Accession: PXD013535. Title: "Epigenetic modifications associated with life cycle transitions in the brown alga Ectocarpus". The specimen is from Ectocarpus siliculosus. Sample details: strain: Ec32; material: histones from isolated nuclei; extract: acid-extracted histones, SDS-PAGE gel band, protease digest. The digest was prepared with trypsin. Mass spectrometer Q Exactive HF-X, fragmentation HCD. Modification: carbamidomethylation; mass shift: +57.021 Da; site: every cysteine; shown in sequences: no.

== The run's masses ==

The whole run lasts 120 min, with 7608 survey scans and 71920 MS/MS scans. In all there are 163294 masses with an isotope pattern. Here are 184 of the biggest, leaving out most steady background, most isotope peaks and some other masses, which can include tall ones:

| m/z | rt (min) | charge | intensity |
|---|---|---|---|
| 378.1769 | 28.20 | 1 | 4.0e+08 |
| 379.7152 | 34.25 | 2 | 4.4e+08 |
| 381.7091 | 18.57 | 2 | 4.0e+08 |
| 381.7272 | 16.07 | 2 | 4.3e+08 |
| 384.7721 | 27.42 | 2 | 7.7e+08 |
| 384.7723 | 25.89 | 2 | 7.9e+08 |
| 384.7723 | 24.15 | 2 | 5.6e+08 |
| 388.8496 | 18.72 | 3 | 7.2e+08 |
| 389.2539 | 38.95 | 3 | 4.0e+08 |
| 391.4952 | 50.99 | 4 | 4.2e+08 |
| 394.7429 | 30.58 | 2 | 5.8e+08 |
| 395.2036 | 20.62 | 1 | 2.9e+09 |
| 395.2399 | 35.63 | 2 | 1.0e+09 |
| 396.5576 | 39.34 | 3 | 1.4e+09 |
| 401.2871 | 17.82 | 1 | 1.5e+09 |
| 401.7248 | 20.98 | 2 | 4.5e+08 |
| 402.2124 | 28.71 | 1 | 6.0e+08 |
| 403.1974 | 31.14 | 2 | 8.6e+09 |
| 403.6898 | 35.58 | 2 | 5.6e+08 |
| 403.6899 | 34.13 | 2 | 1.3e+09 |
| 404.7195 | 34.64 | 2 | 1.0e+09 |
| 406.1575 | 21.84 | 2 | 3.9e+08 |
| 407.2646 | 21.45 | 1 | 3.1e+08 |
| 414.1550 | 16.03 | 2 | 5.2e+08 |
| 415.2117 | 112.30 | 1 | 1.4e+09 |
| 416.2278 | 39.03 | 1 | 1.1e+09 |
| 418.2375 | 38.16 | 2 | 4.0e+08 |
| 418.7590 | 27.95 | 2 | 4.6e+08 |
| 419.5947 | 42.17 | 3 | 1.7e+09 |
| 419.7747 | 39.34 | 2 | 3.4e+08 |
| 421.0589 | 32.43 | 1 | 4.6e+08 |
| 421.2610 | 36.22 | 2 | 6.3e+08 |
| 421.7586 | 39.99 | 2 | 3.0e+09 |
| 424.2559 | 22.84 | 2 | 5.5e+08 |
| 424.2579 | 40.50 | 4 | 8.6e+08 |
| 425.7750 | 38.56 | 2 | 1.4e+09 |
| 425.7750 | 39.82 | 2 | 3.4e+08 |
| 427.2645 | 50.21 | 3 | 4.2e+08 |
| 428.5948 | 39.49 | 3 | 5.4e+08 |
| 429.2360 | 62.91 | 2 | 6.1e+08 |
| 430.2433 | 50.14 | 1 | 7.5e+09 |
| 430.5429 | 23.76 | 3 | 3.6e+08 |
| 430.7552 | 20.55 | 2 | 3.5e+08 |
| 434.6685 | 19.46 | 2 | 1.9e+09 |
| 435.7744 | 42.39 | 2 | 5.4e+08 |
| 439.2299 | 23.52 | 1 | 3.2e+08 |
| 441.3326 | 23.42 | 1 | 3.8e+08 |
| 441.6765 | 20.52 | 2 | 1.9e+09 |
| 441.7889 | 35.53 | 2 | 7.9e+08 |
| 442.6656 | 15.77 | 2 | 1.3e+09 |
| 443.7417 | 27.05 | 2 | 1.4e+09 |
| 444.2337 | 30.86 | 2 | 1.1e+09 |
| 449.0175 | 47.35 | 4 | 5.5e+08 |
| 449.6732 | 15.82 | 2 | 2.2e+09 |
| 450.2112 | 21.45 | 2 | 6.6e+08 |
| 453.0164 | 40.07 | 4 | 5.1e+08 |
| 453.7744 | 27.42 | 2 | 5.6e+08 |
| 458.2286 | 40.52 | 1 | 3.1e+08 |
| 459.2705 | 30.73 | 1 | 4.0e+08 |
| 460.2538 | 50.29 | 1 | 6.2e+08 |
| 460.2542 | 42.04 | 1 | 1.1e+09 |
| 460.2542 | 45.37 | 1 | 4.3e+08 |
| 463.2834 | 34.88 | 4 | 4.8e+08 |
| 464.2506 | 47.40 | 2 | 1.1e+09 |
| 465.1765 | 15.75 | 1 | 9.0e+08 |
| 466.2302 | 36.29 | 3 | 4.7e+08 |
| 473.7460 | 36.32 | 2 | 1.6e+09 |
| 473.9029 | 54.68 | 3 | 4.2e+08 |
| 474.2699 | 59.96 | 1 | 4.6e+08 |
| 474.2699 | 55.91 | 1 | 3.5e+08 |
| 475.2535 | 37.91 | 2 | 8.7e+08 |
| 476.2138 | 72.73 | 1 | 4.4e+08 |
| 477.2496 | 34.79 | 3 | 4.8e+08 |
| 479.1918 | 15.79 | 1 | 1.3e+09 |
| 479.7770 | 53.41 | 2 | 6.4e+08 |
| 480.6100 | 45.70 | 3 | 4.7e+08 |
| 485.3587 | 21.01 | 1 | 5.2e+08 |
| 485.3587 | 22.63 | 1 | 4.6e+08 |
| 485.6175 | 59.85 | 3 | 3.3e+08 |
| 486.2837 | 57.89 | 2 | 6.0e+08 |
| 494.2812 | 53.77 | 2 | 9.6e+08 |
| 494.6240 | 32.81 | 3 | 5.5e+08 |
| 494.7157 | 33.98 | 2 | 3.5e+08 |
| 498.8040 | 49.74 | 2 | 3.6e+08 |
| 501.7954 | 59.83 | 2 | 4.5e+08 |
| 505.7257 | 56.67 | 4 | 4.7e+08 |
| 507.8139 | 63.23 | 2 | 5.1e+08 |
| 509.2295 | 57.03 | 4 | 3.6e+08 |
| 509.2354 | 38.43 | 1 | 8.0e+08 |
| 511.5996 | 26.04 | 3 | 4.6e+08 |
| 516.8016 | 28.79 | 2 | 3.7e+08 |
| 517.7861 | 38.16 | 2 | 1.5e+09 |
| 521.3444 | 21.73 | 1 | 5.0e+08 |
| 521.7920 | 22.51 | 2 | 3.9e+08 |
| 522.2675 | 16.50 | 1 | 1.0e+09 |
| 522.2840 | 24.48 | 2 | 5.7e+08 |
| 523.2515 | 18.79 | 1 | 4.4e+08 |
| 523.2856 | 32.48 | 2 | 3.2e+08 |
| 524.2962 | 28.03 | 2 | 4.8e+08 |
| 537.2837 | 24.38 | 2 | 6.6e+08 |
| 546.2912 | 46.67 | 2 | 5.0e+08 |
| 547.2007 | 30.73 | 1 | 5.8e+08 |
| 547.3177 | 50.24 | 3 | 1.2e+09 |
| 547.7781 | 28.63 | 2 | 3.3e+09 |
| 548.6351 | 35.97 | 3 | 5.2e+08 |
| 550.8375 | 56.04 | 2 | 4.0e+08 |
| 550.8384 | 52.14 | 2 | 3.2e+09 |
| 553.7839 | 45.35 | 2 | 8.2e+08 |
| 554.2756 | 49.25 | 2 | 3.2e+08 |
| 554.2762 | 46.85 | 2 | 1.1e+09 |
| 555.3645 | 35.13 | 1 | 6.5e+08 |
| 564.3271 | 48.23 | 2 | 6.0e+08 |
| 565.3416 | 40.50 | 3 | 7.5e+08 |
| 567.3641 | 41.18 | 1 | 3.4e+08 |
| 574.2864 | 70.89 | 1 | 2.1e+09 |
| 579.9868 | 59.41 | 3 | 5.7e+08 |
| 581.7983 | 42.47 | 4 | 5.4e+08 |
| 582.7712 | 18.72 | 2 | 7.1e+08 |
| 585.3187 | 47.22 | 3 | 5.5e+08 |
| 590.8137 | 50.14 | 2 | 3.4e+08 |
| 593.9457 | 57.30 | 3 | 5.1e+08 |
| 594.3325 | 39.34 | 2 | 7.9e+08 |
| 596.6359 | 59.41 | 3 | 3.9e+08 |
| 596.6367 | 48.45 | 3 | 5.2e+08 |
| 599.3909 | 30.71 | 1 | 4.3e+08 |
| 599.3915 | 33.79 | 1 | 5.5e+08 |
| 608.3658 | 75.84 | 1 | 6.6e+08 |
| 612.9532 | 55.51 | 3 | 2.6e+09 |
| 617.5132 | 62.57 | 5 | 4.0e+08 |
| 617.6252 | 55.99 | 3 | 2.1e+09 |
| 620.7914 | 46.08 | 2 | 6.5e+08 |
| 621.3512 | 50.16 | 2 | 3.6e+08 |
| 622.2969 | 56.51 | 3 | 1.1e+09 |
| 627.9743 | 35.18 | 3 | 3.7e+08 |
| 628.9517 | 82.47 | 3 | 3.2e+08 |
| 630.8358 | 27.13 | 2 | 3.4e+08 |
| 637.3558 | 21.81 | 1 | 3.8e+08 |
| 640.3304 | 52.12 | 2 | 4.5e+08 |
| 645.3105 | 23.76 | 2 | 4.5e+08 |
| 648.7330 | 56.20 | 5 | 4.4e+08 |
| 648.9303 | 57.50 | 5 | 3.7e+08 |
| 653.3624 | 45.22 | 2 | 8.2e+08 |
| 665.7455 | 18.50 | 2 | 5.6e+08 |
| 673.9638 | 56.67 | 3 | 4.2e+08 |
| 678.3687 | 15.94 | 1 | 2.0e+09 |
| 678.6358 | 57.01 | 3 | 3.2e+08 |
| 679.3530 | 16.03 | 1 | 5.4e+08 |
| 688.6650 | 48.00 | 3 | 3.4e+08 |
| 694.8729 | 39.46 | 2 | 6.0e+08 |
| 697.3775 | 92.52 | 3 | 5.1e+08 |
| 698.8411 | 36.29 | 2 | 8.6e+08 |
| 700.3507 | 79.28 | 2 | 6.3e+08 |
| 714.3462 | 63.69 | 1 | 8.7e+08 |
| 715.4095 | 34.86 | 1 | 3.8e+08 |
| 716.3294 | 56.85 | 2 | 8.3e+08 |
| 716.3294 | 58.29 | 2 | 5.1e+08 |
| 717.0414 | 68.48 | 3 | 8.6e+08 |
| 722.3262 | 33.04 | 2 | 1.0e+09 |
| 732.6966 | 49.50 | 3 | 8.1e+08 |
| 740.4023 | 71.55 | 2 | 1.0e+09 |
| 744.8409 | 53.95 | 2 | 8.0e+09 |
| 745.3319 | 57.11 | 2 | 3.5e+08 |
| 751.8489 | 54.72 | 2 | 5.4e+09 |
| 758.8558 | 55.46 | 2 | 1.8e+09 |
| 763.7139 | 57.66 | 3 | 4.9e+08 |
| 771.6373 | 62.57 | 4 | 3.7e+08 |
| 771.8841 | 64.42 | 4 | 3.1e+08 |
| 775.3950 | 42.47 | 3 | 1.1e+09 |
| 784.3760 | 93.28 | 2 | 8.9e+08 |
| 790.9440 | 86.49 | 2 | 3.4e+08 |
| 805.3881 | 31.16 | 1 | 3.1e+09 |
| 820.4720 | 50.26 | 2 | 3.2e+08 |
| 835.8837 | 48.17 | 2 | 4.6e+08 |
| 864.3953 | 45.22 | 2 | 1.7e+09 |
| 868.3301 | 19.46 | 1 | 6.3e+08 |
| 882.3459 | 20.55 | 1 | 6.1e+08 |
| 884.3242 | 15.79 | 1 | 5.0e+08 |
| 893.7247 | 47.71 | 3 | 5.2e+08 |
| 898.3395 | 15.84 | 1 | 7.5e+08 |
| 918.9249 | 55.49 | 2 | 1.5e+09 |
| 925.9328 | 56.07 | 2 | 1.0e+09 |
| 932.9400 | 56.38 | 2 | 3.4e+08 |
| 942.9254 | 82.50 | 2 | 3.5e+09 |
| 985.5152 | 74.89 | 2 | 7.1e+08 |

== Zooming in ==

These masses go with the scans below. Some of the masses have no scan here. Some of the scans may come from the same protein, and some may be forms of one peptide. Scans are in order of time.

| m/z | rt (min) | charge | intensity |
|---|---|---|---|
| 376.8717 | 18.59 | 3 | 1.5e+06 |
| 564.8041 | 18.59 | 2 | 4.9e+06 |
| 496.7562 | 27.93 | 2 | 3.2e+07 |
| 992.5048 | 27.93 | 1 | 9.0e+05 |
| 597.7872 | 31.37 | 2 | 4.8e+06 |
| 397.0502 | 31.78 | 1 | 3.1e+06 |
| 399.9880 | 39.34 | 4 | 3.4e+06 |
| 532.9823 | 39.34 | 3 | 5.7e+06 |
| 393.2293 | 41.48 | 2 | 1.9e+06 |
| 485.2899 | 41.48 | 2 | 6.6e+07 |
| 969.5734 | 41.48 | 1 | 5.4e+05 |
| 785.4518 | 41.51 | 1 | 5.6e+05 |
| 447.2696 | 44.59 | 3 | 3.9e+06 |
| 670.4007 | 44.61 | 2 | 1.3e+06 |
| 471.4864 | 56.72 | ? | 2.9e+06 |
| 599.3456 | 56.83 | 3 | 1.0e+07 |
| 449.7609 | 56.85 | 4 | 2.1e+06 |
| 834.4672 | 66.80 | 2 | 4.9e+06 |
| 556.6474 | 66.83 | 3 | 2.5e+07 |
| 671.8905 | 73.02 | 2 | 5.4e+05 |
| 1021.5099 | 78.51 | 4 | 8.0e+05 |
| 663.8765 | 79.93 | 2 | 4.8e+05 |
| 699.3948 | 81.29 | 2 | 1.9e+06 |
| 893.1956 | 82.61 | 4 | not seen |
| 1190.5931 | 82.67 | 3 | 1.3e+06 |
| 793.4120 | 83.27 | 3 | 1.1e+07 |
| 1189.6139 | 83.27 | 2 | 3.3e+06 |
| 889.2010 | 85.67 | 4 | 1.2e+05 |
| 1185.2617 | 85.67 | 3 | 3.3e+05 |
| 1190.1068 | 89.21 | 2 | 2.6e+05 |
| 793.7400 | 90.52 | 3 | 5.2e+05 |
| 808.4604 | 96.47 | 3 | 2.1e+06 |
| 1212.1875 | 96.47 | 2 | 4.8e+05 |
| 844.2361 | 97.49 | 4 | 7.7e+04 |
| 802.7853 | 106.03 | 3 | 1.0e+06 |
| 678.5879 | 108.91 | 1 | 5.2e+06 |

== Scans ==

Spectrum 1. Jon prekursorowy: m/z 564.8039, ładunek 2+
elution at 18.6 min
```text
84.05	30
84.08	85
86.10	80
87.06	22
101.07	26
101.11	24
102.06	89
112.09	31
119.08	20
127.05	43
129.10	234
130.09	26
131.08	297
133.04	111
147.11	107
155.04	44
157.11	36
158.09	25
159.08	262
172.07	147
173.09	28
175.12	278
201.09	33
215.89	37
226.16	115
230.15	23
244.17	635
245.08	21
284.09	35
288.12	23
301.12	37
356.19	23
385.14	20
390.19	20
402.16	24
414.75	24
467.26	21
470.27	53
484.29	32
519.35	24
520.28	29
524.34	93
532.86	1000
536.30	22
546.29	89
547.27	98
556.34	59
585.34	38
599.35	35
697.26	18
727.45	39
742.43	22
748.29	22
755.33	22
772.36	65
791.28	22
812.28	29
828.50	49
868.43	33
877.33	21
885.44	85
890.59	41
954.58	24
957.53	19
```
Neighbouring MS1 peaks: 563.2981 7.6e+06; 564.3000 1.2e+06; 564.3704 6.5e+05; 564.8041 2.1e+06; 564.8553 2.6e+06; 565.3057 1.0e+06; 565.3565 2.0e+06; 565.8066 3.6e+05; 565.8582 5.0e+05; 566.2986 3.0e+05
Sequence: GNETKQNIPK (99%)
Protein: Cytochrome f (petA, D1J7B1)
Fragment matches:
imm E-18	84.05
imm K-17	84.08
imm L/I	86.10
imm N	87.06
imm Q	101.07
imm K	101.11
imm E	102.06
y1-18	129.10
y1-17	130.09
y1	147.11
b2-17	155.04
b2	172.07
y2-18	226.16
y2	244.17
b3-17	284.09
b3	301.12
internal QNI	356.19
b4-17	385.14
b4	402.16
y7^2	414.75
y8-18^2	470.27
internal KQNI	484.29
y9^2	536.30
y5	599.35
y6	727.45
b7-17	755.33
b7	772.36
y7	828.50
b8	885.44
y8	957.53

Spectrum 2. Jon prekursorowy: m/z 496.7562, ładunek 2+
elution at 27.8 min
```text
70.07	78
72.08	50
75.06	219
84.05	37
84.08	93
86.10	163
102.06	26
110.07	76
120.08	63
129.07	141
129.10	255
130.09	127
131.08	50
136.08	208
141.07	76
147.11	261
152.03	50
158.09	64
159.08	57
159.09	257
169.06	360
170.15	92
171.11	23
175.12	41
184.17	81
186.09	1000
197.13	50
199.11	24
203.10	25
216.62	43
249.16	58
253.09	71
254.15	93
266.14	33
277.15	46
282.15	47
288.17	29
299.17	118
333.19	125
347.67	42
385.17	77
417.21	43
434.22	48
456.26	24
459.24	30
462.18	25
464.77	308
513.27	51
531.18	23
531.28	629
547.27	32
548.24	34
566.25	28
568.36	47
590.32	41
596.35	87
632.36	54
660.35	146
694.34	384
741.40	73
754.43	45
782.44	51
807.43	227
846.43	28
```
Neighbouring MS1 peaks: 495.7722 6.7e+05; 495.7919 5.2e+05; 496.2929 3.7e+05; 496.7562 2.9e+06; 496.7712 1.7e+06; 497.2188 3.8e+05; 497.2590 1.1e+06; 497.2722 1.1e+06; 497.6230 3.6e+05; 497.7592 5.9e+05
Sequence: GQIYPTGEK (99%)
Protein: Cytochrome f (petA, D1J7B1)
Fragment matches:
imm P	70.07
imm E-18	84.05
imm K-17	84.08
imm L/I	86.10
imm E	102.06
y1-18	129.10
y1-17	130.09
internal TG-28	131.08
imm Y	136.08
internal TG-18	141.07
y1	147.11
a2	158.09
internal TG	159.08
b2-17	169.06
internal PT-28	171.11
b2	186.09
internal PT	199.11
internal IY-28	249.16
y5^2	266.14
internal IY	277.15
b3-17	282.15
b3	299.17
y6^2	347.67
internal PTGE	385.17
y4	434.22
y8-18^2	459.24
y5-18	513.27
y5	531.28
y6	694.34
y7	807.43

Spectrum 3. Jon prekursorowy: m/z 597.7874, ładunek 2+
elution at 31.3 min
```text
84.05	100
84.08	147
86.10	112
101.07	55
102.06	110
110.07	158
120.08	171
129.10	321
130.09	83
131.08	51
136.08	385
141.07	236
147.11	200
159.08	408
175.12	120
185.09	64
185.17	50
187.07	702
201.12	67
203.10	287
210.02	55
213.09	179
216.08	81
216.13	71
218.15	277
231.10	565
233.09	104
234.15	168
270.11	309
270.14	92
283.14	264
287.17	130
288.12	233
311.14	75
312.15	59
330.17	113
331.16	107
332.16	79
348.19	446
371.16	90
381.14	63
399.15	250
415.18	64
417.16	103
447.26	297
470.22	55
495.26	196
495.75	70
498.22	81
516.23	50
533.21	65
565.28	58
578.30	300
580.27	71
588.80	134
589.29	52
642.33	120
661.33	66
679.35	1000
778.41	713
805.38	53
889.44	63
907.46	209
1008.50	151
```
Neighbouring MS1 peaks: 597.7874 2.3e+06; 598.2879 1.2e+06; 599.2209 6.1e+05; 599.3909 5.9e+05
Sequence: GETEVTMVNSK (99%)
Protein: Cytochrome f (petA, D1J7B1)
Fragment matches:
imm E-18	84.05
imm K-17	84.08
imm E	102.06
y1-18	129.10
y1-17	130.09
y1	147.11
a2	159.08
b2	187.07
internal VT	201.12
internal ET-28	203.10
internal ET-18	213.09
y2-18	216.13
internal ET	231.10
internal TM	233.09
y2	234.15
b3-18	270.11
b3	288.12
internal TEV-18	312.15
internal TEV	330.17
y3-17	331.16
y3	348.19
b4-18	399.15
b4	417.16
y4	447.26
y9-18^2	495.75
b5-18	498.22
b5	516.23
y5	578.30
y6-18	661.33
y6	679.35
y7	778.41
y8	907.46
y9	1008.50

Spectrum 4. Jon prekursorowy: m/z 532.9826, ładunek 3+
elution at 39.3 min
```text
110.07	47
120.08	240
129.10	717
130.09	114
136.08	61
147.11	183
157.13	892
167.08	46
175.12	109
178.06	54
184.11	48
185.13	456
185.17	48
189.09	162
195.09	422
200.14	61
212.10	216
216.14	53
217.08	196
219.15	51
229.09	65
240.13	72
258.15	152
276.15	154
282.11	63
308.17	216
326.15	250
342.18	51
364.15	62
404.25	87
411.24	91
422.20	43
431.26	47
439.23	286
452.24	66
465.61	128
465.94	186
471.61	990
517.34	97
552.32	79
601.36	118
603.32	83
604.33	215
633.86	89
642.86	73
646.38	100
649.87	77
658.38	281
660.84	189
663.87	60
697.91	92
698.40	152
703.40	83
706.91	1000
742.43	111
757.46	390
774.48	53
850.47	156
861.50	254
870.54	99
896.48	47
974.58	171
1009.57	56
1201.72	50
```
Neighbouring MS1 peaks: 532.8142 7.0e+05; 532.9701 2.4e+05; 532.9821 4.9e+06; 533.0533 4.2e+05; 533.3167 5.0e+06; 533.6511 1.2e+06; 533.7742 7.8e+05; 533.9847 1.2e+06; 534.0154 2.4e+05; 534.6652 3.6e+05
Sequence: LAPNNLISKEIKEK (99%)
Protein: Cytochrome f (petA, D1J7B1)
Fragment matches:
y1-18	129.10
y1-17	130.09
y1	147.11
a2	157.13
internal PN-28	184.11
b2	185.13
internal PN	212.10
internal SK	216.14
internal NN	229.09
y2-18	258.15
y2	276.15
internal PNN	326.15
internal NNL	342.18
y3	404.25
y7^2	431.26
internal PNNL	439.23
y12^3	471.61
y4	517.34
internal PNNLI	552.32
y10^2	601.36
y5	646.38
y11-17^2	649.87
y11^2	658.38
y12-18^2	697.91
y12-17^2	698.40
y12^2	706.91
y13^2	742.43
y6	774.48
y7	861.50
y8	974.58
y10	1201.72

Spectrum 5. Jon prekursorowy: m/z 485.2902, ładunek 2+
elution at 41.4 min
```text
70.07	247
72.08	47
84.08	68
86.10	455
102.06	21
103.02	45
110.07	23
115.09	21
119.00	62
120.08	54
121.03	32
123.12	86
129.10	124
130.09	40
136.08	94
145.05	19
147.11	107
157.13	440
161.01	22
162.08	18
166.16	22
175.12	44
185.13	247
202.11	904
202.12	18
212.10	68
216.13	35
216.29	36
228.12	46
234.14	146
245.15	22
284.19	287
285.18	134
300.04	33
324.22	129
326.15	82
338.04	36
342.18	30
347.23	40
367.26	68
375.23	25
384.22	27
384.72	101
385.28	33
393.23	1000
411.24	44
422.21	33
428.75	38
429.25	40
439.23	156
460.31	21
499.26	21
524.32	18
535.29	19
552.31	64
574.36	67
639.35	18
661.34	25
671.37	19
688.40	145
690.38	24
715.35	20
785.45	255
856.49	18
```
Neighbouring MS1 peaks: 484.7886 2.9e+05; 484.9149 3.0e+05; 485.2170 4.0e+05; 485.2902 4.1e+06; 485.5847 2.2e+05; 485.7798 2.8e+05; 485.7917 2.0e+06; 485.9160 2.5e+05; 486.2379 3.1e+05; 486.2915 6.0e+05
Relative to scan 4, this peptide measures about 627.36 Da lighter. The peaks in common include scan 4's b2 and y1. Shifted by that mass, divided by the ion's charge: that scan's y7 to 234.14 (y2 here), y8 to 347.23 (y3 here), y10 to 574.36 (y5 here), y12^2 to 393.23 (y7^2 here), y13^2 to 428.75 (y8^2 here).
Sequence: LAPNNLISK (99%)
Protein: Cytochrome f (petA, D1J7B1)
Fragment matches:
imm P	70.07
imm K-17	84.08
imm L/I	86.10
y1-18	129.10
y1-17	130.09
y1	147.11
a2	157.13
b2	185.13
internal PN	212.10
y2-18	216.13
y2	234.14
internal PNN	326.15
internal NNL	342.18
y3	347.23
y7-18^2	384.22
y7-17^2	384.72
y7^2	393.23
y8^2	428.75
y8^2+i	429.25
internal PNNL	439.23
y4	460.31
internal PNNLI	552.31
y5	574.36
internal PNNLIS	639.35
y6-17	671.37
y6	688.40
y7	785.45
y8	856.49

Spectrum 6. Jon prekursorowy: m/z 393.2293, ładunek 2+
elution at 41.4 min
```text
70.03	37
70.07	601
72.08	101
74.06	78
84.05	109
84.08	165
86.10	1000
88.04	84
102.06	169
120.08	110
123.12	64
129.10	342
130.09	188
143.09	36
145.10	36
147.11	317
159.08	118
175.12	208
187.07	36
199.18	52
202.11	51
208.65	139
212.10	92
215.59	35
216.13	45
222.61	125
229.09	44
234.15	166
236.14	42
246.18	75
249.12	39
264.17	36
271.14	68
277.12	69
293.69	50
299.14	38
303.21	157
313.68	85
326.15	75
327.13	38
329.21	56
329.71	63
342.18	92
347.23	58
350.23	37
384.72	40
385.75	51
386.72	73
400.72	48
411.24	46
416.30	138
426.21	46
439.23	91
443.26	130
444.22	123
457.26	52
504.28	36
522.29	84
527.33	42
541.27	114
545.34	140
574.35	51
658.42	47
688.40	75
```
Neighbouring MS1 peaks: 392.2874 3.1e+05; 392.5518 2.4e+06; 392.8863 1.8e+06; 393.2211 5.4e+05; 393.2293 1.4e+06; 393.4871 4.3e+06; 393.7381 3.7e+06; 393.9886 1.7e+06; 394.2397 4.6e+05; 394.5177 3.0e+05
Compared with scan 5, this peptide measures about 184.12 Da lighter. The two peak together, so the shorter may have broken off the longer in the ion source. The peaks in common include scan 5's y1, y2, y3, y5 and y6.
Sequence: PNNLISK (99%)
Protein: Cytochrome f (petA, D1J7B1)
Fragment matches:
imm P	70.07
imm K-17	84.08
imm L/I	86.10
y1-18	129.10
y1-17	130.09
y1	147.11
b2	212.10
y2-18	216.13
y2	234.15
b3	326.15
internal NNL	342.18
y3	347.23
parent-17^2	384.72
a4	411.24
b4	439.23
y5	574.35
y6	688.40

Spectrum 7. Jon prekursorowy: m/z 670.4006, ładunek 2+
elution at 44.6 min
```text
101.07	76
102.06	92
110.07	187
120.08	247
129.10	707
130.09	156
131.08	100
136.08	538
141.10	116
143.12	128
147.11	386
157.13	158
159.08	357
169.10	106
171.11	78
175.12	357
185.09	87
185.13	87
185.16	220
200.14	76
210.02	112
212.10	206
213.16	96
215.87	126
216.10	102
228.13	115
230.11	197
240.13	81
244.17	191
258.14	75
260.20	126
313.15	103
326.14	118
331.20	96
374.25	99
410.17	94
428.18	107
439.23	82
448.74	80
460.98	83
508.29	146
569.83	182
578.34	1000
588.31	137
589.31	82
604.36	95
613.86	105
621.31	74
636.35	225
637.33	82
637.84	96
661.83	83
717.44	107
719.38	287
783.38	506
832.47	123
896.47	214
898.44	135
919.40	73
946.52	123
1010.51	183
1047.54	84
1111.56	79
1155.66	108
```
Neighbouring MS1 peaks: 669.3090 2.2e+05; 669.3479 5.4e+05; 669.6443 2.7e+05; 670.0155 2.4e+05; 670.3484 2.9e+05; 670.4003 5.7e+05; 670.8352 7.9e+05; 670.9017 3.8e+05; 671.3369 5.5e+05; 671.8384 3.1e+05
Against scan 4, this peptide measures about 257.14 Da lighter. Shared peaks include scan 4's b2 and y1. Moved by the same mass, divided by the ion's charge: scan 4's y4 to 260.20 (y2 here), y7 to 604.36 (y5 here), y8 to 717.44 (y6 here), y12^2 to 578.34 (y10^2 here), y13^2 to 613.86 (y11^2 here).
Sequence: LAPNNLISKEIK (85%)
Protein: Cytochrome f (petA, D1J7B1)
Fragment matches:
imm E	102.06
y1-18	129.10
y1-17	130.09
y1	147.11
a2	157.13
b2	185.13
y2	260.20
internal PNN	326.14
internal PNNL	439.23
y10-17^2	569.83
y10^2	578.34
y5	604.36
y11^2	613.86
y6	717.44
y10	1155.66
Likely also present: TGATNIM[+15.9949]QSFVR [z=2] - b2 159.08, y1 175.12, b3 230.11, y5 636.35, y6 783.38, y7 896.47, y9 1111.56

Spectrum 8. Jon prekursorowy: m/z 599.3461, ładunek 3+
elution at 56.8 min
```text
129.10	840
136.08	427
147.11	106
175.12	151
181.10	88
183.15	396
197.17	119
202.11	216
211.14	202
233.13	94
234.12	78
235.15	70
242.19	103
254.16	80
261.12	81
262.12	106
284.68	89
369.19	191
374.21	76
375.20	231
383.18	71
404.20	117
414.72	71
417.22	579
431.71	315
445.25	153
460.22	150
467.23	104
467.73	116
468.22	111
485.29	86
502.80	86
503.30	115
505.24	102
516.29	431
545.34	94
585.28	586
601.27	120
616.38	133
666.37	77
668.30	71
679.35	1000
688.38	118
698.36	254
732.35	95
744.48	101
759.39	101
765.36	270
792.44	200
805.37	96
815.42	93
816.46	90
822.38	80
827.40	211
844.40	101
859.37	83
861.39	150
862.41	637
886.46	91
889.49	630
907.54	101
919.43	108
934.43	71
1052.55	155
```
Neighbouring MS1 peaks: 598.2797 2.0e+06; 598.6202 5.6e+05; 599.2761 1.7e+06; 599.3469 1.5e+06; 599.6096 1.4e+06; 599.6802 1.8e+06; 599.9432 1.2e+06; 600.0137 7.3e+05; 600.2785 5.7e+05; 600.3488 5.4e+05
Sequence: KINFLKYPIYVGANR (99%)
Protein: Cytochrome f (petA, D1J7B1)
Fragment matches:
imm Y	136.08
y1	175.12
b2	242.19
internal YPI	374.21
internal INF	375.20
y4	417.22
y8^2	445.25
b4-18	485.29
b8^2	502.80
b4	503.30
y5	516.29
b5	616.38
y6	679.35
b6	744.48
y7	792.44
y8	889.49
b7	907.54
y9	1052.55

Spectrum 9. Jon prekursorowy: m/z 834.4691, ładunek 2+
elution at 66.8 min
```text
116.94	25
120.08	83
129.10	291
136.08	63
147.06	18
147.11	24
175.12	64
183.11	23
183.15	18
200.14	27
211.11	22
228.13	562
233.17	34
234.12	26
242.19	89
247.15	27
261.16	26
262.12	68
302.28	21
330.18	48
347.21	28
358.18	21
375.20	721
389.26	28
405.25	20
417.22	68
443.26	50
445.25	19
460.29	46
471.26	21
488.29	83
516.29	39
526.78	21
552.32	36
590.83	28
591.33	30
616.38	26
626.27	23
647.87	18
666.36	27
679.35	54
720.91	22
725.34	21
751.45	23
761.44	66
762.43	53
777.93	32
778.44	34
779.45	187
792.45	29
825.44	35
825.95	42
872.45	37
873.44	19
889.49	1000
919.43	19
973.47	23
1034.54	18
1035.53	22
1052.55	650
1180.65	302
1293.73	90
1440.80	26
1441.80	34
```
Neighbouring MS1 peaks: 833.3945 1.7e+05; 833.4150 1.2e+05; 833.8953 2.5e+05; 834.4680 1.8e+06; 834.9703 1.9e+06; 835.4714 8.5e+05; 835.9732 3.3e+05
Compared with scan 8, the neutral mass is about 128.09 Da lighter. The peaks in common include scan 8's y1, y4, y5, y6, y8, y8^2 and y9. Moved by the same mass: scan 8's b4 to 375.20 (b3 here), b5 to 488.29 (b4 here), b6 to 616.38 (b5 here), b7 to 779.45 (b6 here).
Sequence: INFLKYPIYVGANR (99%)
Protein: Cytochrome f (petA, D1J7B1)
Fragment matches:
imm F	120.08
imm Y	136.08
y1	175.12
a2	200.14
b2-17	211.11
b2	228.13
internal FL-28	233.17
internal NF-28	234.12
internal LK	242.19
internal FL	261.16
internal NF	262.12
a3	347.21
b3-17	358.18
b3	375.20
internal FLK	389.26
internal LKY	405.25
y4	417.22
y8^2	445.25
a4	460.29
b4-17	471.26
b4	488.29
y5	516.29
y9^2	526.78
internal FLKY	552.32
y10^2	590.83
y10^2+i	591.33
b5	616.38
y6	679.35
y12^2	720.91
a6	751.45
b6-18	761.44
y13^2	777.93
y13^2+i	778.44
b6	779.45
parent-17^2	825.95
y8	889.49
y9-17	1035.53
y9	1052.55
y10	1180.65
y11	1293.73
y12	1440.80
y12+i	1441.80

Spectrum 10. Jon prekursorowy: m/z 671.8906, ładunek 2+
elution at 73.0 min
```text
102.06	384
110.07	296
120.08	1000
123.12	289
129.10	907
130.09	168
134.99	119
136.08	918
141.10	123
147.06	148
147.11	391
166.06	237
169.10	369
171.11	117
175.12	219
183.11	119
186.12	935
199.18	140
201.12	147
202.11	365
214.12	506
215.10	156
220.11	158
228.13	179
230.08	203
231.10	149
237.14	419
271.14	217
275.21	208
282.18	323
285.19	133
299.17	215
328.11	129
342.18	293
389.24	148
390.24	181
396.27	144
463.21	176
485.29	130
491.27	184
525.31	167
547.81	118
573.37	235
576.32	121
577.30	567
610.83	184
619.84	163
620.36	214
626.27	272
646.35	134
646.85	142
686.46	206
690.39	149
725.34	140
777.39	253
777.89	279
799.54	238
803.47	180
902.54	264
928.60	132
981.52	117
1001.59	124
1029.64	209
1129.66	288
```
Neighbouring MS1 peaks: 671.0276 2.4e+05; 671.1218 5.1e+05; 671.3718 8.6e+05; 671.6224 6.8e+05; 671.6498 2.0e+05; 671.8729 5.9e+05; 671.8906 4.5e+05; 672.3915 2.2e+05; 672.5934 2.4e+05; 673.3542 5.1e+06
Sequence: NVGAVVILPEGFK (99%)
Protein: Cytochrome f (petA, D1J7B1)
Fragment matches:
imm E	102.06
imm F	120.08
y1-18	129.10
y1-17	130.09
y1	147.11
a2	186.12
b2	214.12
internal VGA	228.13
b3	271.14
b4	342.18
y5	577.30
y6	690.39
y7	803.47
y8	902.54
y11	1129.66

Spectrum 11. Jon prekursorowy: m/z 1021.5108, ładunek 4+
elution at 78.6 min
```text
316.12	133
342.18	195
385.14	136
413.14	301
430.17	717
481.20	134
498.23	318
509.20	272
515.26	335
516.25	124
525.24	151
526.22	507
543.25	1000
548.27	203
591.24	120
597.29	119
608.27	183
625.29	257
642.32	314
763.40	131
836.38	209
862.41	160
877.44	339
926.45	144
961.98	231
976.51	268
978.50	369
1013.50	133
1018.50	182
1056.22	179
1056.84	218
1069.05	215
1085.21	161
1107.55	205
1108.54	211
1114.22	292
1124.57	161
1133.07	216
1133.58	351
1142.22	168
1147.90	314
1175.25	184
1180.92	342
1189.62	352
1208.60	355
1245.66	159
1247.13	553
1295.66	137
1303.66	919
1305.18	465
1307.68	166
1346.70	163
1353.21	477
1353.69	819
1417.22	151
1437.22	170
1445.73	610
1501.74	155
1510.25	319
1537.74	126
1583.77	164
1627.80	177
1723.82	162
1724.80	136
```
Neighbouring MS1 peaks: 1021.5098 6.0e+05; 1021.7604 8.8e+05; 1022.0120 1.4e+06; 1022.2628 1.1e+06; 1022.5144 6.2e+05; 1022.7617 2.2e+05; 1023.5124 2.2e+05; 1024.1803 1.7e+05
Sequence: SNNNIVTSSFEGQVIDIQTLAKGETEVTMVNSKGNETK (99%)
Protein: Cytochrome f (petA, D1J7B1)
Fragment matches:
b3	316.12
internal NNI	342.18
b4-17	413.14
b4	430.17
a5	515.26
b5-18	525.24
b5-17	526.22
b5	543.25
y5	548.27
b6-17	625.29
b6	642.32
y7	763.40
y16^2	862.41
y8	877.44
y17^2	926.45
y18^2	961.98
y9	976.51
y29^3	1056.22
y20^2	1069.05
y30^3	1085.21
y10	1107.55
y31^3	1114.22
y21-17^2	1124.57
y21^2	1133.07
y21^2+i	1133.58
y32^3	1147.90
y33^3	1180.92
y22^2	1189.62
y11	1208.60
y23^2	1247.13
y24^2	1303.66
y12	1307.68
y25^2	1353.21
y26^2	1417.22
y27-17^2	1437.22
y27^2	1445.73
y28-17^2	1501.74
y28^2	1510.25
y14	1537.74
y16	1723.82

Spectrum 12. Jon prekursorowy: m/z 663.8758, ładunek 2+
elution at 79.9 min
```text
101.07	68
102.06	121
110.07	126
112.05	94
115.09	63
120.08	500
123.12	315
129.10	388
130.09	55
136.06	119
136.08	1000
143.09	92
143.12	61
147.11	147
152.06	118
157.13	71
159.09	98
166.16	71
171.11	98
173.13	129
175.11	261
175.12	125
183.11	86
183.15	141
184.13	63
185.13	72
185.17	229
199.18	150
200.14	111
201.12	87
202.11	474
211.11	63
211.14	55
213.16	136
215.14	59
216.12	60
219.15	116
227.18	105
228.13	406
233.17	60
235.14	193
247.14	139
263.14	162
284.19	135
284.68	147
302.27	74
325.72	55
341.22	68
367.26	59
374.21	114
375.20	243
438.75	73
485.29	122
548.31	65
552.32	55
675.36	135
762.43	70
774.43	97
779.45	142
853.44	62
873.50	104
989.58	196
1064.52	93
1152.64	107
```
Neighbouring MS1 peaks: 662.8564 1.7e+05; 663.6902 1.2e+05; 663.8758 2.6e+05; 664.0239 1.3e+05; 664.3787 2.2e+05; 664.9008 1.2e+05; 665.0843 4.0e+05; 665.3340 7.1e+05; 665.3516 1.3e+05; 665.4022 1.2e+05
Compared with scan 9, the neutral mass is about 341.19 Da lighter. Recurring here: that scan's b2, b3 and b6. Shifted by that mass: that scan's y5 to 175.11 (y2 here), y8 to 548.31 (y5 here).
Sequence: INFLKYPIYVG (99%)
Protein: Cytochrome f (petA, D1J7B1)
Fragment matches:
imm F	120.08
imm Y	136.08
y2	175.11
a2	200.14
b2-17	211.11
b2	228.13
internal YPI	374.21
b3	375.20
b7^2	438.75
y5	548.31
internal FLKY	552.32
b6-17	762.43
b6	779.45
b8	989.58
b9	1152.64

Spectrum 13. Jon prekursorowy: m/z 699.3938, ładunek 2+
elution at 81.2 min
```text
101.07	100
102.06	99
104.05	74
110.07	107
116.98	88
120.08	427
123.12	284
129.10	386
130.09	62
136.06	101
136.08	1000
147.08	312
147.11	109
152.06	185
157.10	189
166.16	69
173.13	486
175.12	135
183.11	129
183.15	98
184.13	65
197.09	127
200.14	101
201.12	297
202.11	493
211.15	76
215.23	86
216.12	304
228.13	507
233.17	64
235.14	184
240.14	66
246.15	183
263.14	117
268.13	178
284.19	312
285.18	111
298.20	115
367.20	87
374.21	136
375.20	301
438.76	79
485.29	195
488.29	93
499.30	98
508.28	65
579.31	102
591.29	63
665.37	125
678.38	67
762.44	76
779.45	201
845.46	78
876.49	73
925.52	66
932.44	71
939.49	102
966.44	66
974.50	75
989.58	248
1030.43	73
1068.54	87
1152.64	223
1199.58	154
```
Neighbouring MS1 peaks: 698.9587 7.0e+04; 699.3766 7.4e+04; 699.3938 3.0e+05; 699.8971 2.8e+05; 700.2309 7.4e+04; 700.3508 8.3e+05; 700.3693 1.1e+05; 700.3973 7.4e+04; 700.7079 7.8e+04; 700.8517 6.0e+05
Relative to scan 12, the neutral mass is about 71.04 Da heavier. The peaks in common include scan 12's b2, b3, b6, b7^2, b8 and b9. Shifted by that mass: scan 12's y2 to 246.15 (y3 here).
Sequence: INFLKYPIYVGA (99%)
Protein: Cytochrome f (petA, D1J7B1)
Fragment matches:
imm F	120.08
imm Y	136.08
y2	147.08
a2	200.14
b2	228.13
y3	246.15
internal YPI	374.21
b3	375.20
b7^2	438.76
b4	488.29
b6	779.45
b7	876.49
b8	989.58
b9	1152.64

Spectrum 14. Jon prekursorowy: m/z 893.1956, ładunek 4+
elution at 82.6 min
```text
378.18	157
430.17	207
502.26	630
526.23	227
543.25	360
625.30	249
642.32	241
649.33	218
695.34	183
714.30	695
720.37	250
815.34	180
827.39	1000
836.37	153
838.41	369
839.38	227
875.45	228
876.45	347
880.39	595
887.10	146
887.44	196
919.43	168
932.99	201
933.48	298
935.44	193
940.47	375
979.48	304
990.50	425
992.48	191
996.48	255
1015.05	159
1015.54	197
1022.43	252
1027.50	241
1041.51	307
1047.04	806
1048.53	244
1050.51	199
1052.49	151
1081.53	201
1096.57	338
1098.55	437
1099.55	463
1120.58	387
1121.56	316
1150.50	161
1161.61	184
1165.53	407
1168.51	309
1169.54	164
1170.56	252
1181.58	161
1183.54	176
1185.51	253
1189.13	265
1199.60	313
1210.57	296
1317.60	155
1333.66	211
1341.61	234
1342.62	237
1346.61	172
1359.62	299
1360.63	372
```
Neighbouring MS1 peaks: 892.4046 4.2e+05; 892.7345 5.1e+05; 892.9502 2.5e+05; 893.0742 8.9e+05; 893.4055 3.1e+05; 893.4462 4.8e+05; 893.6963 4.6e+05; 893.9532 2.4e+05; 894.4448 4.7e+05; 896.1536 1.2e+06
Compared with scan 11, the neutral mass is about 513.26 Da lighter. The peaks in common include scan 11's b4, b5 and b6. Moved by the same mass, divided by the ion's charge: that scan's y11 to 695.34 (y6 here), y16 to 1210.57 (y11 here), y21^2 to 876.45 (y16^2 here), y22^2 to 932.99 (y17^2 here), y23^2 to 990.50 (y18^2 here).
Sequence: SNNNIVTSSFEGQVIDIQTLAKGETEVTM[+15.9949]VNSK (90%)
Protein: Cytochrome f (petA, D1J7B1)
Fragment matches:
b4	430.17
b5-17	526.23
b5	543.25
b6-17	625.30
b6	642.32
y6	695.34
y16^2	876.45
y17^2	932.99
y17^2+i	933.48
y18^2	990.50
y19-64^2	1015.05
y19^2	1047.04
y20^2	1096.57
y22^2	1189.13
y11	1210.57
b13-18	1360.63

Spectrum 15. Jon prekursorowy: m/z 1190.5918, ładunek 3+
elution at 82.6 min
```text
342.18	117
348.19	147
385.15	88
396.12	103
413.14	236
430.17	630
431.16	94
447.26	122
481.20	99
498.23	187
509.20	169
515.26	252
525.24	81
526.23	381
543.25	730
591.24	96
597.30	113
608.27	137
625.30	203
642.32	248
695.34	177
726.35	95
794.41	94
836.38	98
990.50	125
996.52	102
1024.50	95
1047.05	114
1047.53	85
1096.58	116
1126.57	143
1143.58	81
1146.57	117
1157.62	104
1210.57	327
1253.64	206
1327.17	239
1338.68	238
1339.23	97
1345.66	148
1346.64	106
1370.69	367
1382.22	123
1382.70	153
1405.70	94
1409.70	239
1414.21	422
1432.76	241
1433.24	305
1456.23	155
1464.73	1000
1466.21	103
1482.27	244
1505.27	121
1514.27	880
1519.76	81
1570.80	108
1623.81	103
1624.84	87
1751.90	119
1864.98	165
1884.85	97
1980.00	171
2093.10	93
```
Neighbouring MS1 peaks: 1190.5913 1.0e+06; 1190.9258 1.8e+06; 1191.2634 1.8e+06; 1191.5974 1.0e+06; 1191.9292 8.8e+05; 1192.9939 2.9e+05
The same neutral mass as scan 14, in a different charge state and at about the same time. Recurring here: that scan's b4, b5, b6, y6, y11, y18^2, y19^2 and y20^2.
Sequence: SNNNIVTSSFEGQVIDIQTLAKGETEVTM[+15.9949]VNSK (99%)
Protein: Cytochrome f (petA, D1J7B1)
Fragment matches:
internal NNI	342.18
y3	348.19
b4-17	413.14
b4	430.17
y4	447.26
a5	515.26
b5-18	525.24
b5-17	526.23
b5	543.25
b6-17	625.30
b6	642.32
y6	695.34
b7-17	726.35
y7	794.41
y18^2	990.50
y9	1024.50
y19^2	1047.05
y20^2	1096.58
y11-64	1146.57
y11	1210.57
y23^2	1253.64
y24^2	1327.17
y12	1338.68
y25^2	1370.69
y26-64^2	1382.22
y26-17^2	1405.70
y13	1409.70
y26^2	1414.21
y27-17^2	1456.23
y27^2	1464.73
y28-64^2	1482.27
y28-18^2	1505.27
y28^2	1514.27
y29^2	1570.80
y15	1623.81
y16	1751.90
y17	1864.98
y18	1980.00
y19	2093.10

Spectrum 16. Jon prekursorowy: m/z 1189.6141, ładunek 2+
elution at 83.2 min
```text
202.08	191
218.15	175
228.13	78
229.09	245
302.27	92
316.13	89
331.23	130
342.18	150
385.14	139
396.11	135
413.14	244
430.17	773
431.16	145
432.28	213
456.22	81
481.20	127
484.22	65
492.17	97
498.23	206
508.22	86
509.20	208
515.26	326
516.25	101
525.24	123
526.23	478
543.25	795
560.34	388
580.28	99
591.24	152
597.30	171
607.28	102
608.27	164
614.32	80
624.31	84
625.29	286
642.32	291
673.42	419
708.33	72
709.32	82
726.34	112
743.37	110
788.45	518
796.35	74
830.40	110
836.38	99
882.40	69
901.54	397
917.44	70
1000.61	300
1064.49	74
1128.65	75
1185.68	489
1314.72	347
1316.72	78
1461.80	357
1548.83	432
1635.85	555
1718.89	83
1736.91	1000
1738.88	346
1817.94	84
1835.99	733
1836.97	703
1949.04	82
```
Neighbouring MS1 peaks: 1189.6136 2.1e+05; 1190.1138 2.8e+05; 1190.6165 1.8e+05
Compared with scan 11, this peptide measures about 1704.80 Da lighter. Shared peaks include scan 11's b3, b4, b5 and b6.
Sequence: SNNNIVTSSFEGQVIDIQTLAK (99%)
Protein: Cytochrome f (petA, D1J7B1)
Fragment matches:
b2	202.08
y2	218.15
internal NI	228.13
internal NN	229.09
b3	316.13
y3	331.23
internal NNI	342.18
b4-17	413.14
b4	430.17
y4	432.28
internal NNNI	456.22
a5	515.26
b5-18	525.24
b5-17	526.23
b5	543.25
y5	560.34
a6	614.32
b6-18	624.31
b6-17	625.29
b6	642.32
y6	673.42
b7-17	726.34
b7	743.37
y7	788.45
b8	830.40
y8	901.54
b9	917.44
y9	1000.61
b10	1064.49
y10	1128.65
y11	1185.68
y12	1314.72
y13	1461.80
y14	1548.83
y15	1635.85
y16-18	1718.89
y16	1736.91
y17-18	1817.94
y17	1835.99
y18	1949.04

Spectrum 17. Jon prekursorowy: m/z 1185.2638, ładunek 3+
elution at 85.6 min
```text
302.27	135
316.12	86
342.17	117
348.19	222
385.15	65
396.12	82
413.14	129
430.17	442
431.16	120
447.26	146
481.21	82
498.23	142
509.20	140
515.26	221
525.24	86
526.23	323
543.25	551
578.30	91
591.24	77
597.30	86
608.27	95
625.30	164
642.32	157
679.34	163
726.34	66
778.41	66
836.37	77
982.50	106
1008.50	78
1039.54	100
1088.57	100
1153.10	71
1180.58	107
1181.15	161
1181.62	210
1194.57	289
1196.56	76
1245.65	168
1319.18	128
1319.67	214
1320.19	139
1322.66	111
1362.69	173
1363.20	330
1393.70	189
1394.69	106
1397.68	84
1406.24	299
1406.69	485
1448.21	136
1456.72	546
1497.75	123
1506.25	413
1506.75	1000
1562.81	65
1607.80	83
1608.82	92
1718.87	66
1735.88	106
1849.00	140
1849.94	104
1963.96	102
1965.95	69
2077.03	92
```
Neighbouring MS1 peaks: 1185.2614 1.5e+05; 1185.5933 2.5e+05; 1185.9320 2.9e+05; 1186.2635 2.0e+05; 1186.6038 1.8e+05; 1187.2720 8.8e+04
Compared with scan 14, the neutral mass is about 15.98 Da lighter. Shared peaks include that scan's b4, b5 and b6. Moved by the same mass, divided by the ion's charge: that scan's y6 to 679.34, y11 to 1194.57, y18^2 to 982.50, y20^2 to 1088.57.
Sequence: SNNNIVTSSFEGQVIDIQTLAKGETEVTMVNSK (99%)
Protein: Cytochrome f (petA, D1J7B1)
Fragment matches:
b3	316.12
internal NNI	342.17
y3	348.19
b4-17	413.14
b4	430.17
y4	447.26
a5	515.26
b5-18	525.24
b5-17	526.23
b5	543.25
y5	578.30
b6-17	625.30
b6	642.32
y6	679.34
b7-17	726.34
y7	778.41
y18^2	982.50
y9	1008.50
y20^2	1088.57
y11	1194.57
y23^2	1245.65
y24^2	1319.18
y12	1322.66
y25^2	1362.69
y25^2+i	1363.20
y13	1393.70
y26-17^2	1397.68
y27-17^2	1448.21
y27^2	1456.72
y28-17^2	1497.75
y28^2	1506.25
y28^2+i	1506.75
y29^2	1562.81
y15	1607.80
y15+i	1608.82
y16-17	1718.87
y16	1735.88
y17	1849.00
y18	1963.96

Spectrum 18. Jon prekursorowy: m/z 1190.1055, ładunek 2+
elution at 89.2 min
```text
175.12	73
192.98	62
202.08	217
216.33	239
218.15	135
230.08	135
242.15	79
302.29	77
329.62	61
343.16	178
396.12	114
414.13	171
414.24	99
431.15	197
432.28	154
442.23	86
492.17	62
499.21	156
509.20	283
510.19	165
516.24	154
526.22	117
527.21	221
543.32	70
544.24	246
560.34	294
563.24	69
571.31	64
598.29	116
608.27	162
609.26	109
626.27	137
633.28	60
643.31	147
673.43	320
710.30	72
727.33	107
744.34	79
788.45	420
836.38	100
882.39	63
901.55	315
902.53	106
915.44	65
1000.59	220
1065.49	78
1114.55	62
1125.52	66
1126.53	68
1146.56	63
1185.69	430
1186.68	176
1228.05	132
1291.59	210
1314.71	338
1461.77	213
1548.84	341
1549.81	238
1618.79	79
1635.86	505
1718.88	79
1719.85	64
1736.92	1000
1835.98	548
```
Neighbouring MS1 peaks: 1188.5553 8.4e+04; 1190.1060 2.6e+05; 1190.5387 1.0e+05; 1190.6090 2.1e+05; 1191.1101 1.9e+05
Relative to scan 16, the neutral mass is about 0.98 Da heavier. Recurring here: scan 16's y9, y11, y12, y13, y14, y15, y16 and y17. Shifted by that mass: that scan's b4 to 431.15, b5 to 544.24, b6 to 643.31, b7 to 744.34, b10 to 1065.49.
Sequence: SNN[+0.9840]NIVTSSFEGQVIDIQTLAK (75%); alternatively SNNN[+0.9840]IVTSSFEGQVIDIQTLAK (15%); alternatively SN[+0.9840]NNIVTSSFEGQVIDIQTLAK (10%)
Protein: Cytochrome f (petA, D1J7B1)
Fragment matches for the leading candidate:
b2	202.08
y2	218.15
internal NN[+0.9840]	230.08
internal IQ	242.15
internal N[+0.9840]NI	343.16
b4-17	414.13
internal QTLA	414.24
b4	431.15
y4	432.28
internal N[+0.9840]NIV	442.23
a5	516.24
b5-18	526.22
b5-17	527.21
y5-17	543.32
b5	544.24
y5	560.34
b6-17	626.27
b6	643.31
y6	673.43
b7-17	727.33
b7	744.34
y7	788.45
y8	901.55
y9	1000.59
b10	1065.49
y11	1185.69
y12	1314.71
y13	1461.77
y14	1548.84
y15	1635.86
y16-18	1718.88
y16-17	1719.85
y16	1736.92
y17	1835.98

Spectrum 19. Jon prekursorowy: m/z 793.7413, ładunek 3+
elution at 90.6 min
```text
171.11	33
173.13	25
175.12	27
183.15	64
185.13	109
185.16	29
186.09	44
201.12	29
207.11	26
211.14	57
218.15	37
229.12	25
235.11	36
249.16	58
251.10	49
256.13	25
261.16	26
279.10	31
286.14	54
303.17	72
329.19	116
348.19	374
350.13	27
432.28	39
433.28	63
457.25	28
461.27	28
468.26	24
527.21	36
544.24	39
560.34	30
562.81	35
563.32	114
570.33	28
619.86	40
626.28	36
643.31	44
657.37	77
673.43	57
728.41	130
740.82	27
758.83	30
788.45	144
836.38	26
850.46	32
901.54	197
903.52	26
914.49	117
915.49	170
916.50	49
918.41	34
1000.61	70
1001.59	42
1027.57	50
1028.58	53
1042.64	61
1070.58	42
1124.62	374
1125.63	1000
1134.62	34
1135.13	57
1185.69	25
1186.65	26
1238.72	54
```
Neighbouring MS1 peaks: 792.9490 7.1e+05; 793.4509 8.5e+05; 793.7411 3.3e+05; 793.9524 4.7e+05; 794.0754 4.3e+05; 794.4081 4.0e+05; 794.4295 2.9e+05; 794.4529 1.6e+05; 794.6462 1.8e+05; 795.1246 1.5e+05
Sequence: SN[+0.9840]NNIVTSSFEGQVIDIQTLAK (45%); alternatively SNN[+0.9840]NIVTSSFEGQVIDIQTLAK (35%); alternatively SNNN[+0.9840]IVTSSFEGQVIDIQTLAK (20%)
Protein: Cytochrome f (petA, D1J7B1)
Fragment matches for the leading candidate:
y2-17	201.12
y2	218.15
y4	432.28
b5-17	527.21
b5	544.24
y5	560.34
b6-17	626.28
b6	643.31
y6	673.43
y7	788.45
y8	901.54
b9	918.41
y9	1000.61
y11	1185.69

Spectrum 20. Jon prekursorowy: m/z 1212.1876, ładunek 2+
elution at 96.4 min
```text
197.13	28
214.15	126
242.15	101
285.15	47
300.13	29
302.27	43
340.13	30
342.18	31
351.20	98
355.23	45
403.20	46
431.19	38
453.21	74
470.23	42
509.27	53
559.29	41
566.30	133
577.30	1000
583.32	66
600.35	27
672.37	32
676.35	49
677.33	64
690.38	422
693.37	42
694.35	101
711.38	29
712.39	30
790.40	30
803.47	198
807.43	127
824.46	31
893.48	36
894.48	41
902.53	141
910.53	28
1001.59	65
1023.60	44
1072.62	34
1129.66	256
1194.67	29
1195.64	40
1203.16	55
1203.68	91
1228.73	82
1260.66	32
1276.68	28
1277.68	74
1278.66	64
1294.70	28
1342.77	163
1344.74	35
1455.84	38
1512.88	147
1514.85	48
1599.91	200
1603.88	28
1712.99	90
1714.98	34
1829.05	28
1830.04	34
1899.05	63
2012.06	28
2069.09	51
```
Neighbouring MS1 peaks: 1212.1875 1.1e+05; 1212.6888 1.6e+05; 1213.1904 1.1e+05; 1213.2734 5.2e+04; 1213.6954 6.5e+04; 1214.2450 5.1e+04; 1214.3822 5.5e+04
Against scan 10, the neutral mass is about 1080.59 Da heavier. Shared peaks include that scan's y5, y6, y7, y8 and y11. Shifted by that mass: that scan's b2 to 1294.70 (b13 here).
Sequence: QILGNGQLSGLNVGAVVILPEGFK (99%)
Protein: Cytochrome f (petA, D1J7B1)
Fragment matches:
a2	214.15
b2	242.15
internal LGN	285.15
internal NGQ	300.13
internal LGNG	342.18
y3	351.20
b3	355.23
internal PEGF	431.19
b5-17	509.27
y5-18	559.29
b6-17	566.30
y5	577.30
b6	583.32
y6-18	672.37
y6	690.38
b7-18	693.37
b7-17	694.35
b7	711.38
y7	803.47
b8-17	807.43
b8	824.46
b9-18	893.48
b9-17	894.48
y8	902.53
y9	1001.59
y11	1129.66
b12	1195.64
parent-18^2	1203.16
parent-17^2	1203.68
y12	1228.73
b13-18	1276.68
b13-17	1277.68
b13	1294.70
y13	1342.77
y14	1455.84
y15	1512.88
y16	1599.91
b17-17	1603.88
y17	1712.99
b19-18	1829.05
b19-17	1830.04

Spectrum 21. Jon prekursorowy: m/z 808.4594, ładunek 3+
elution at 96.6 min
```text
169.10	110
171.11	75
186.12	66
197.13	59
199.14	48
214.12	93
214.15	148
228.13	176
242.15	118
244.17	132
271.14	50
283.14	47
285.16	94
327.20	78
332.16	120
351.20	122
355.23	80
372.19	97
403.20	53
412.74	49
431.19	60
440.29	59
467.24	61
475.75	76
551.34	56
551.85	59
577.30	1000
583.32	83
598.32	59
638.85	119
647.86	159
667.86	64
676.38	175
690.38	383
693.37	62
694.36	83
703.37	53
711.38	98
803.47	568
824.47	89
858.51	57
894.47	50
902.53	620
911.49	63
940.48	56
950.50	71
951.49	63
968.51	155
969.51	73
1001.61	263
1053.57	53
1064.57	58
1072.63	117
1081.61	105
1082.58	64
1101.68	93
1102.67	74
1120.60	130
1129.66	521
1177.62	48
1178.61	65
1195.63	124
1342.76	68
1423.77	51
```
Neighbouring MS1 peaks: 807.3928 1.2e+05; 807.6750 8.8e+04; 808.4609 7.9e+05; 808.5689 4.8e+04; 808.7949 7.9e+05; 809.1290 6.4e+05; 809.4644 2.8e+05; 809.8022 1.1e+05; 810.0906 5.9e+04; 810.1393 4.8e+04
The same neutral mass as scan 20, at another charge and at about the same time. Recurring here: that scan's y3, y5, y6, y7, y8, y9, y11 and y13.
Sequence: QILGNGQLSGLNVGAVVILPEGFK (99%)
Protein: Cytochrome f (petA, D1J7B1)
Fragment matches:
internal LG	171.11
internal NV-28	186.12
internal VV	199.14
internal NV	214.12
a2	214.15
internal LN	228.13
b2	242.15
internal NVG	271.14
internal LGN	285.16
internal LNV	327.20
y3	351.20
b3	355.23
internal SGLN	372.19
internal PEGF	431.19
y5	577.30
b6	583.32
y6	690.38
b7-18	693.37
b7-17	694.36
b7	711.38
y7	803.47
b8	824.47
b9-17	894.47
y8	902.53
b9	911.49
b10-18	950.50
b10-17	951.49
b10	968.51
y9	1001.61
b11-17	1064.57
y10	1072.63
b11	1081.61
y11	1129.66
b12-18	1177.62
b12-17	1178.61
b12	1195.63
y13	1342.76

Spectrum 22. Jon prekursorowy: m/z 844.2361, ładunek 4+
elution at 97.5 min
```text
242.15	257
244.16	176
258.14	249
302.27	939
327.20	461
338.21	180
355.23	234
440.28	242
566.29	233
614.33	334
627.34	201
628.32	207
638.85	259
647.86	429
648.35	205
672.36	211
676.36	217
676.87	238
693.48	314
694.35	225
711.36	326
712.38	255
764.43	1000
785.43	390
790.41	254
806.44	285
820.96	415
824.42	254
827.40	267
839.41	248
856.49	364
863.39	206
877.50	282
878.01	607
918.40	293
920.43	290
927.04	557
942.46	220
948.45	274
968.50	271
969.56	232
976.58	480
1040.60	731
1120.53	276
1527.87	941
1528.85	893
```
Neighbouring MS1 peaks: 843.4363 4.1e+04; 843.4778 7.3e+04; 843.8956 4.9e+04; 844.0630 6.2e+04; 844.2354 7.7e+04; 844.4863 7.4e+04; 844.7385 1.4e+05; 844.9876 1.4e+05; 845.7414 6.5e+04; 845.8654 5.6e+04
Relative to scan 20, this peptide measures about 950.55 Da heavier. The peaks in common include that scan's b2, b3 and b7. Moved by the same mass: scan 20's y5 to 1527.87 (y14 here).
Sequence: QILGNGQLSGLNVGAVVILPEGFKLAPNNLISK (90%)
Protein: Cytochrome f (petA, D1J7B1)
Fragment matches:
b2	242.15
internal LSG	258.14
internal LNV	327.20
b3-17	338.21
b3	355.23
b6-17	566.29
internal PEGFKL	672.36
b7-17	694.35
b7	711.36
y14^2	764.43
b8-18	806.44
y15^2	820.96
y8	856.49
y16^2	877.50
y17^2	927.04
b10	968.50
y9	969.56
y18^2	976.58
y20^2	1040.60
y14	1527.87

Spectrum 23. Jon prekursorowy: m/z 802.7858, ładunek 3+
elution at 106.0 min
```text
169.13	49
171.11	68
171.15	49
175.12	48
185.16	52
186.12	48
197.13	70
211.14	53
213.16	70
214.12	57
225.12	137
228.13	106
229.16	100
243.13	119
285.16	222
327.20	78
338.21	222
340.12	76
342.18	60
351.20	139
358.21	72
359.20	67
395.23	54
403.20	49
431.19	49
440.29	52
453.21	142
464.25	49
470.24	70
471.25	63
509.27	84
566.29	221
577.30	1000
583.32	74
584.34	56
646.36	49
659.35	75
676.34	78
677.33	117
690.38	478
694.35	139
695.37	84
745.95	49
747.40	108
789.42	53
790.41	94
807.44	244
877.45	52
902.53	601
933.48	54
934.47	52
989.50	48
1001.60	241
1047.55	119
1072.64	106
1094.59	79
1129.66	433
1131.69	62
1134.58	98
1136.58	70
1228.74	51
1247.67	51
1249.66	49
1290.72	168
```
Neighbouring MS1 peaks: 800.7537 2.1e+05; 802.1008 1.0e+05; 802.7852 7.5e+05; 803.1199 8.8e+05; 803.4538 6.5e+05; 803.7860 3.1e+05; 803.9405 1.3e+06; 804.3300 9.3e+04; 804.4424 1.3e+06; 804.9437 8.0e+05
Relative to scan 21, this peptide measures about 17.02 Da lighter. Shared peaks include that scan's y3, y5, y6, y8, y9, y10 and y11. Moved by the same mass: that scan's b2 to 225.12, b3 to 338.21, b6 to 566.29, b7 to 694.35, b8 to 807.44.
Sequence: [-17.0265]-QILGNGQLSGLNVGAVVILPEGFK (99%)
Protein: Cytochrome f (petA, D1J7B1)
Fragment matches:
internal LG	171.11
internal VI-28	185.16
internal NV-28	186.12
a2	197.13
internal LP	211.14
internal VI	213.16
internal NV	214.12
b2	225.12
internal LN	228.13
internal LGN	285.16
internal LNV	327.20
b3	338.21
internal LGNG	342.18
y3	351.20
b4	395.23
internal PEGF	431.19
b5	509.27
b6	566.29
y5	577.30
b7-18	676.34
b7-17	677.33
y6	690.38
b7	694.35
b8-17	790.41
b8	807.44
y8	902.53
b10-18	933.48
y9	1001.60
b11-17	1047.55
y10	1072.64
y11	1129.66
y12	1228.74

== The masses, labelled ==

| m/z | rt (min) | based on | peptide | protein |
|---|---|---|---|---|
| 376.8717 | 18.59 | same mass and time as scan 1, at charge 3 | GNETKQNIPK | petA |
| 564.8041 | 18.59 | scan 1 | GNETKQNIPK | petA |
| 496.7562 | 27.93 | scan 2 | GQIYPTGEK | petA |
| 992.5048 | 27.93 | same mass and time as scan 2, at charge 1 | GQIYPTGEK | petA |
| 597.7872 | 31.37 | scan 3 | GETEVTMVNSK | petA |
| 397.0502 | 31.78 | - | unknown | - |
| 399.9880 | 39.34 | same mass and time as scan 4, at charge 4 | LAPNNLISKEIKEK | petA |
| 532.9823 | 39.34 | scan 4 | LAPNNLISKEIKEK | petA |
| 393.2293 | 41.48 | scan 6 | PNNLISK | petA |
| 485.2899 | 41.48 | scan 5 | LAPNNLISK | petA |
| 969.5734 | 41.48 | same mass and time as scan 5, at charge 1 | LAPNNLISK | petA |
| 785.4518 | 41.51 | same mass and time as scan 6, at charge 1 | PNNLISK | petA |
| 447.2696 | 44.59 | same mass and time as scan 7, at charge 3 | LAPNNLISKEIK | petA |
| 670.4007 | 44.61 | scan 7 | LAPNNLISKEIK | petA |
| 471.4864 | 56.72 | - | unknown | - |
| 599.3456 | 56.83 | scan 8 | KINFLKYPIYVGANR | petA |
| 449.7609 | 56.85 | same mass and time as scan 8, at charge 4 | KINFLKYPIYVGANR | petA |
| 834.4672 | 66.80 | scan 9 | INFLKYPIYVGANR | petA |
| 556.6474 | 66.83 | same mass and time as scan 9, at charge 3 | INFLKYPIYVGANR | petA |
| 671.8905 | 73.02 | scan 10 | NVGAVVILPEGFK | petA |
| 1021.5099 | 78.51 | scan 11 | SNNNIVTSSFEGQVIDIQTLAKGETEVTMVNSKGNETK | petA |
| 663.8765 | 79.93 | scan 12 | INFLKYPIYVG | petA |
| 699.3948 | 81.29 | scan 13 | INFLKYPIYVGA | petA |
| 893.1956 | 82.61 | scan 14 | SNNNIVTSSFEGQVIDIQTLAKGETEVTM[+15.9949]VNSK | petA |
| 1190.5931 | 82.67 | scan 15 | SNNNIVTSSFEGQVIDIQTLAKGETEVTM[+15.9949]VNSK | petA |
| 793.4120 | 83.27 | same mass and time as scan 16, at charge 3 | SNNNIVTSSFEGQVIDIQTLAK | petA |
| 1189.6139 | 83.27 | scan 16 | SNNNIVTSSFEGQVIDIQTLAK | petA |
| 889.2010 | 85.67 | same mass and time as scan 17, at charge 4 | SNNNIVTSSFEGQVIDIQTLAKGETEVTMVNSK | petA |
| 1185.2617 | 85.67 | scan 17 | SNNNIVTSSFEGQVIDIQTLAKGETEVTMVNSK | petA |
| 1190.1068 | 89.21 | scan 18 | SNN[+0.9840]NIVTSSFEGQVIDIQTLAK (site uncertain) | petA |
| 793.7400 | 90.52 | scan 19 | SN[+0.9840]NNIVTSSFEGQVIDIQTLAK (site uncertain) | petA |
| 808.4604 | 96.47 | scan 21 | QILGNGQLSGLNVGAVVILPEGFK | petA |
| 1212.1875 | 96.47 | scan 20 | QILGNGQLSGLNVGAVVILPEGFK | petA |
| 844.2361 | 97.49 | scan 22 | QILGNGQLSGLNVGAVVILPEGFKLAPNNLISK | petA |
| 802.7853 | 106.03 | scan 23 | [-17.0265]-QILGNGQLSGLNVGAVVILPEGFK | petA |
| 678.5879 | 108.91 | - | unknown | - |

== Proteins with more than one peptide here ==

- Scans 1, 2, 3, 4, 5, 6, 7, 8, 9, 10, 11, 12, 13, 14, 15, 16, 17, 18, 19, 20, 21, 22 and 23: 17 peptides of Cytochrome f (petA, D1J7B1). These scans cover residues 90-127, 171-185 and 188-239 of its 315 residues.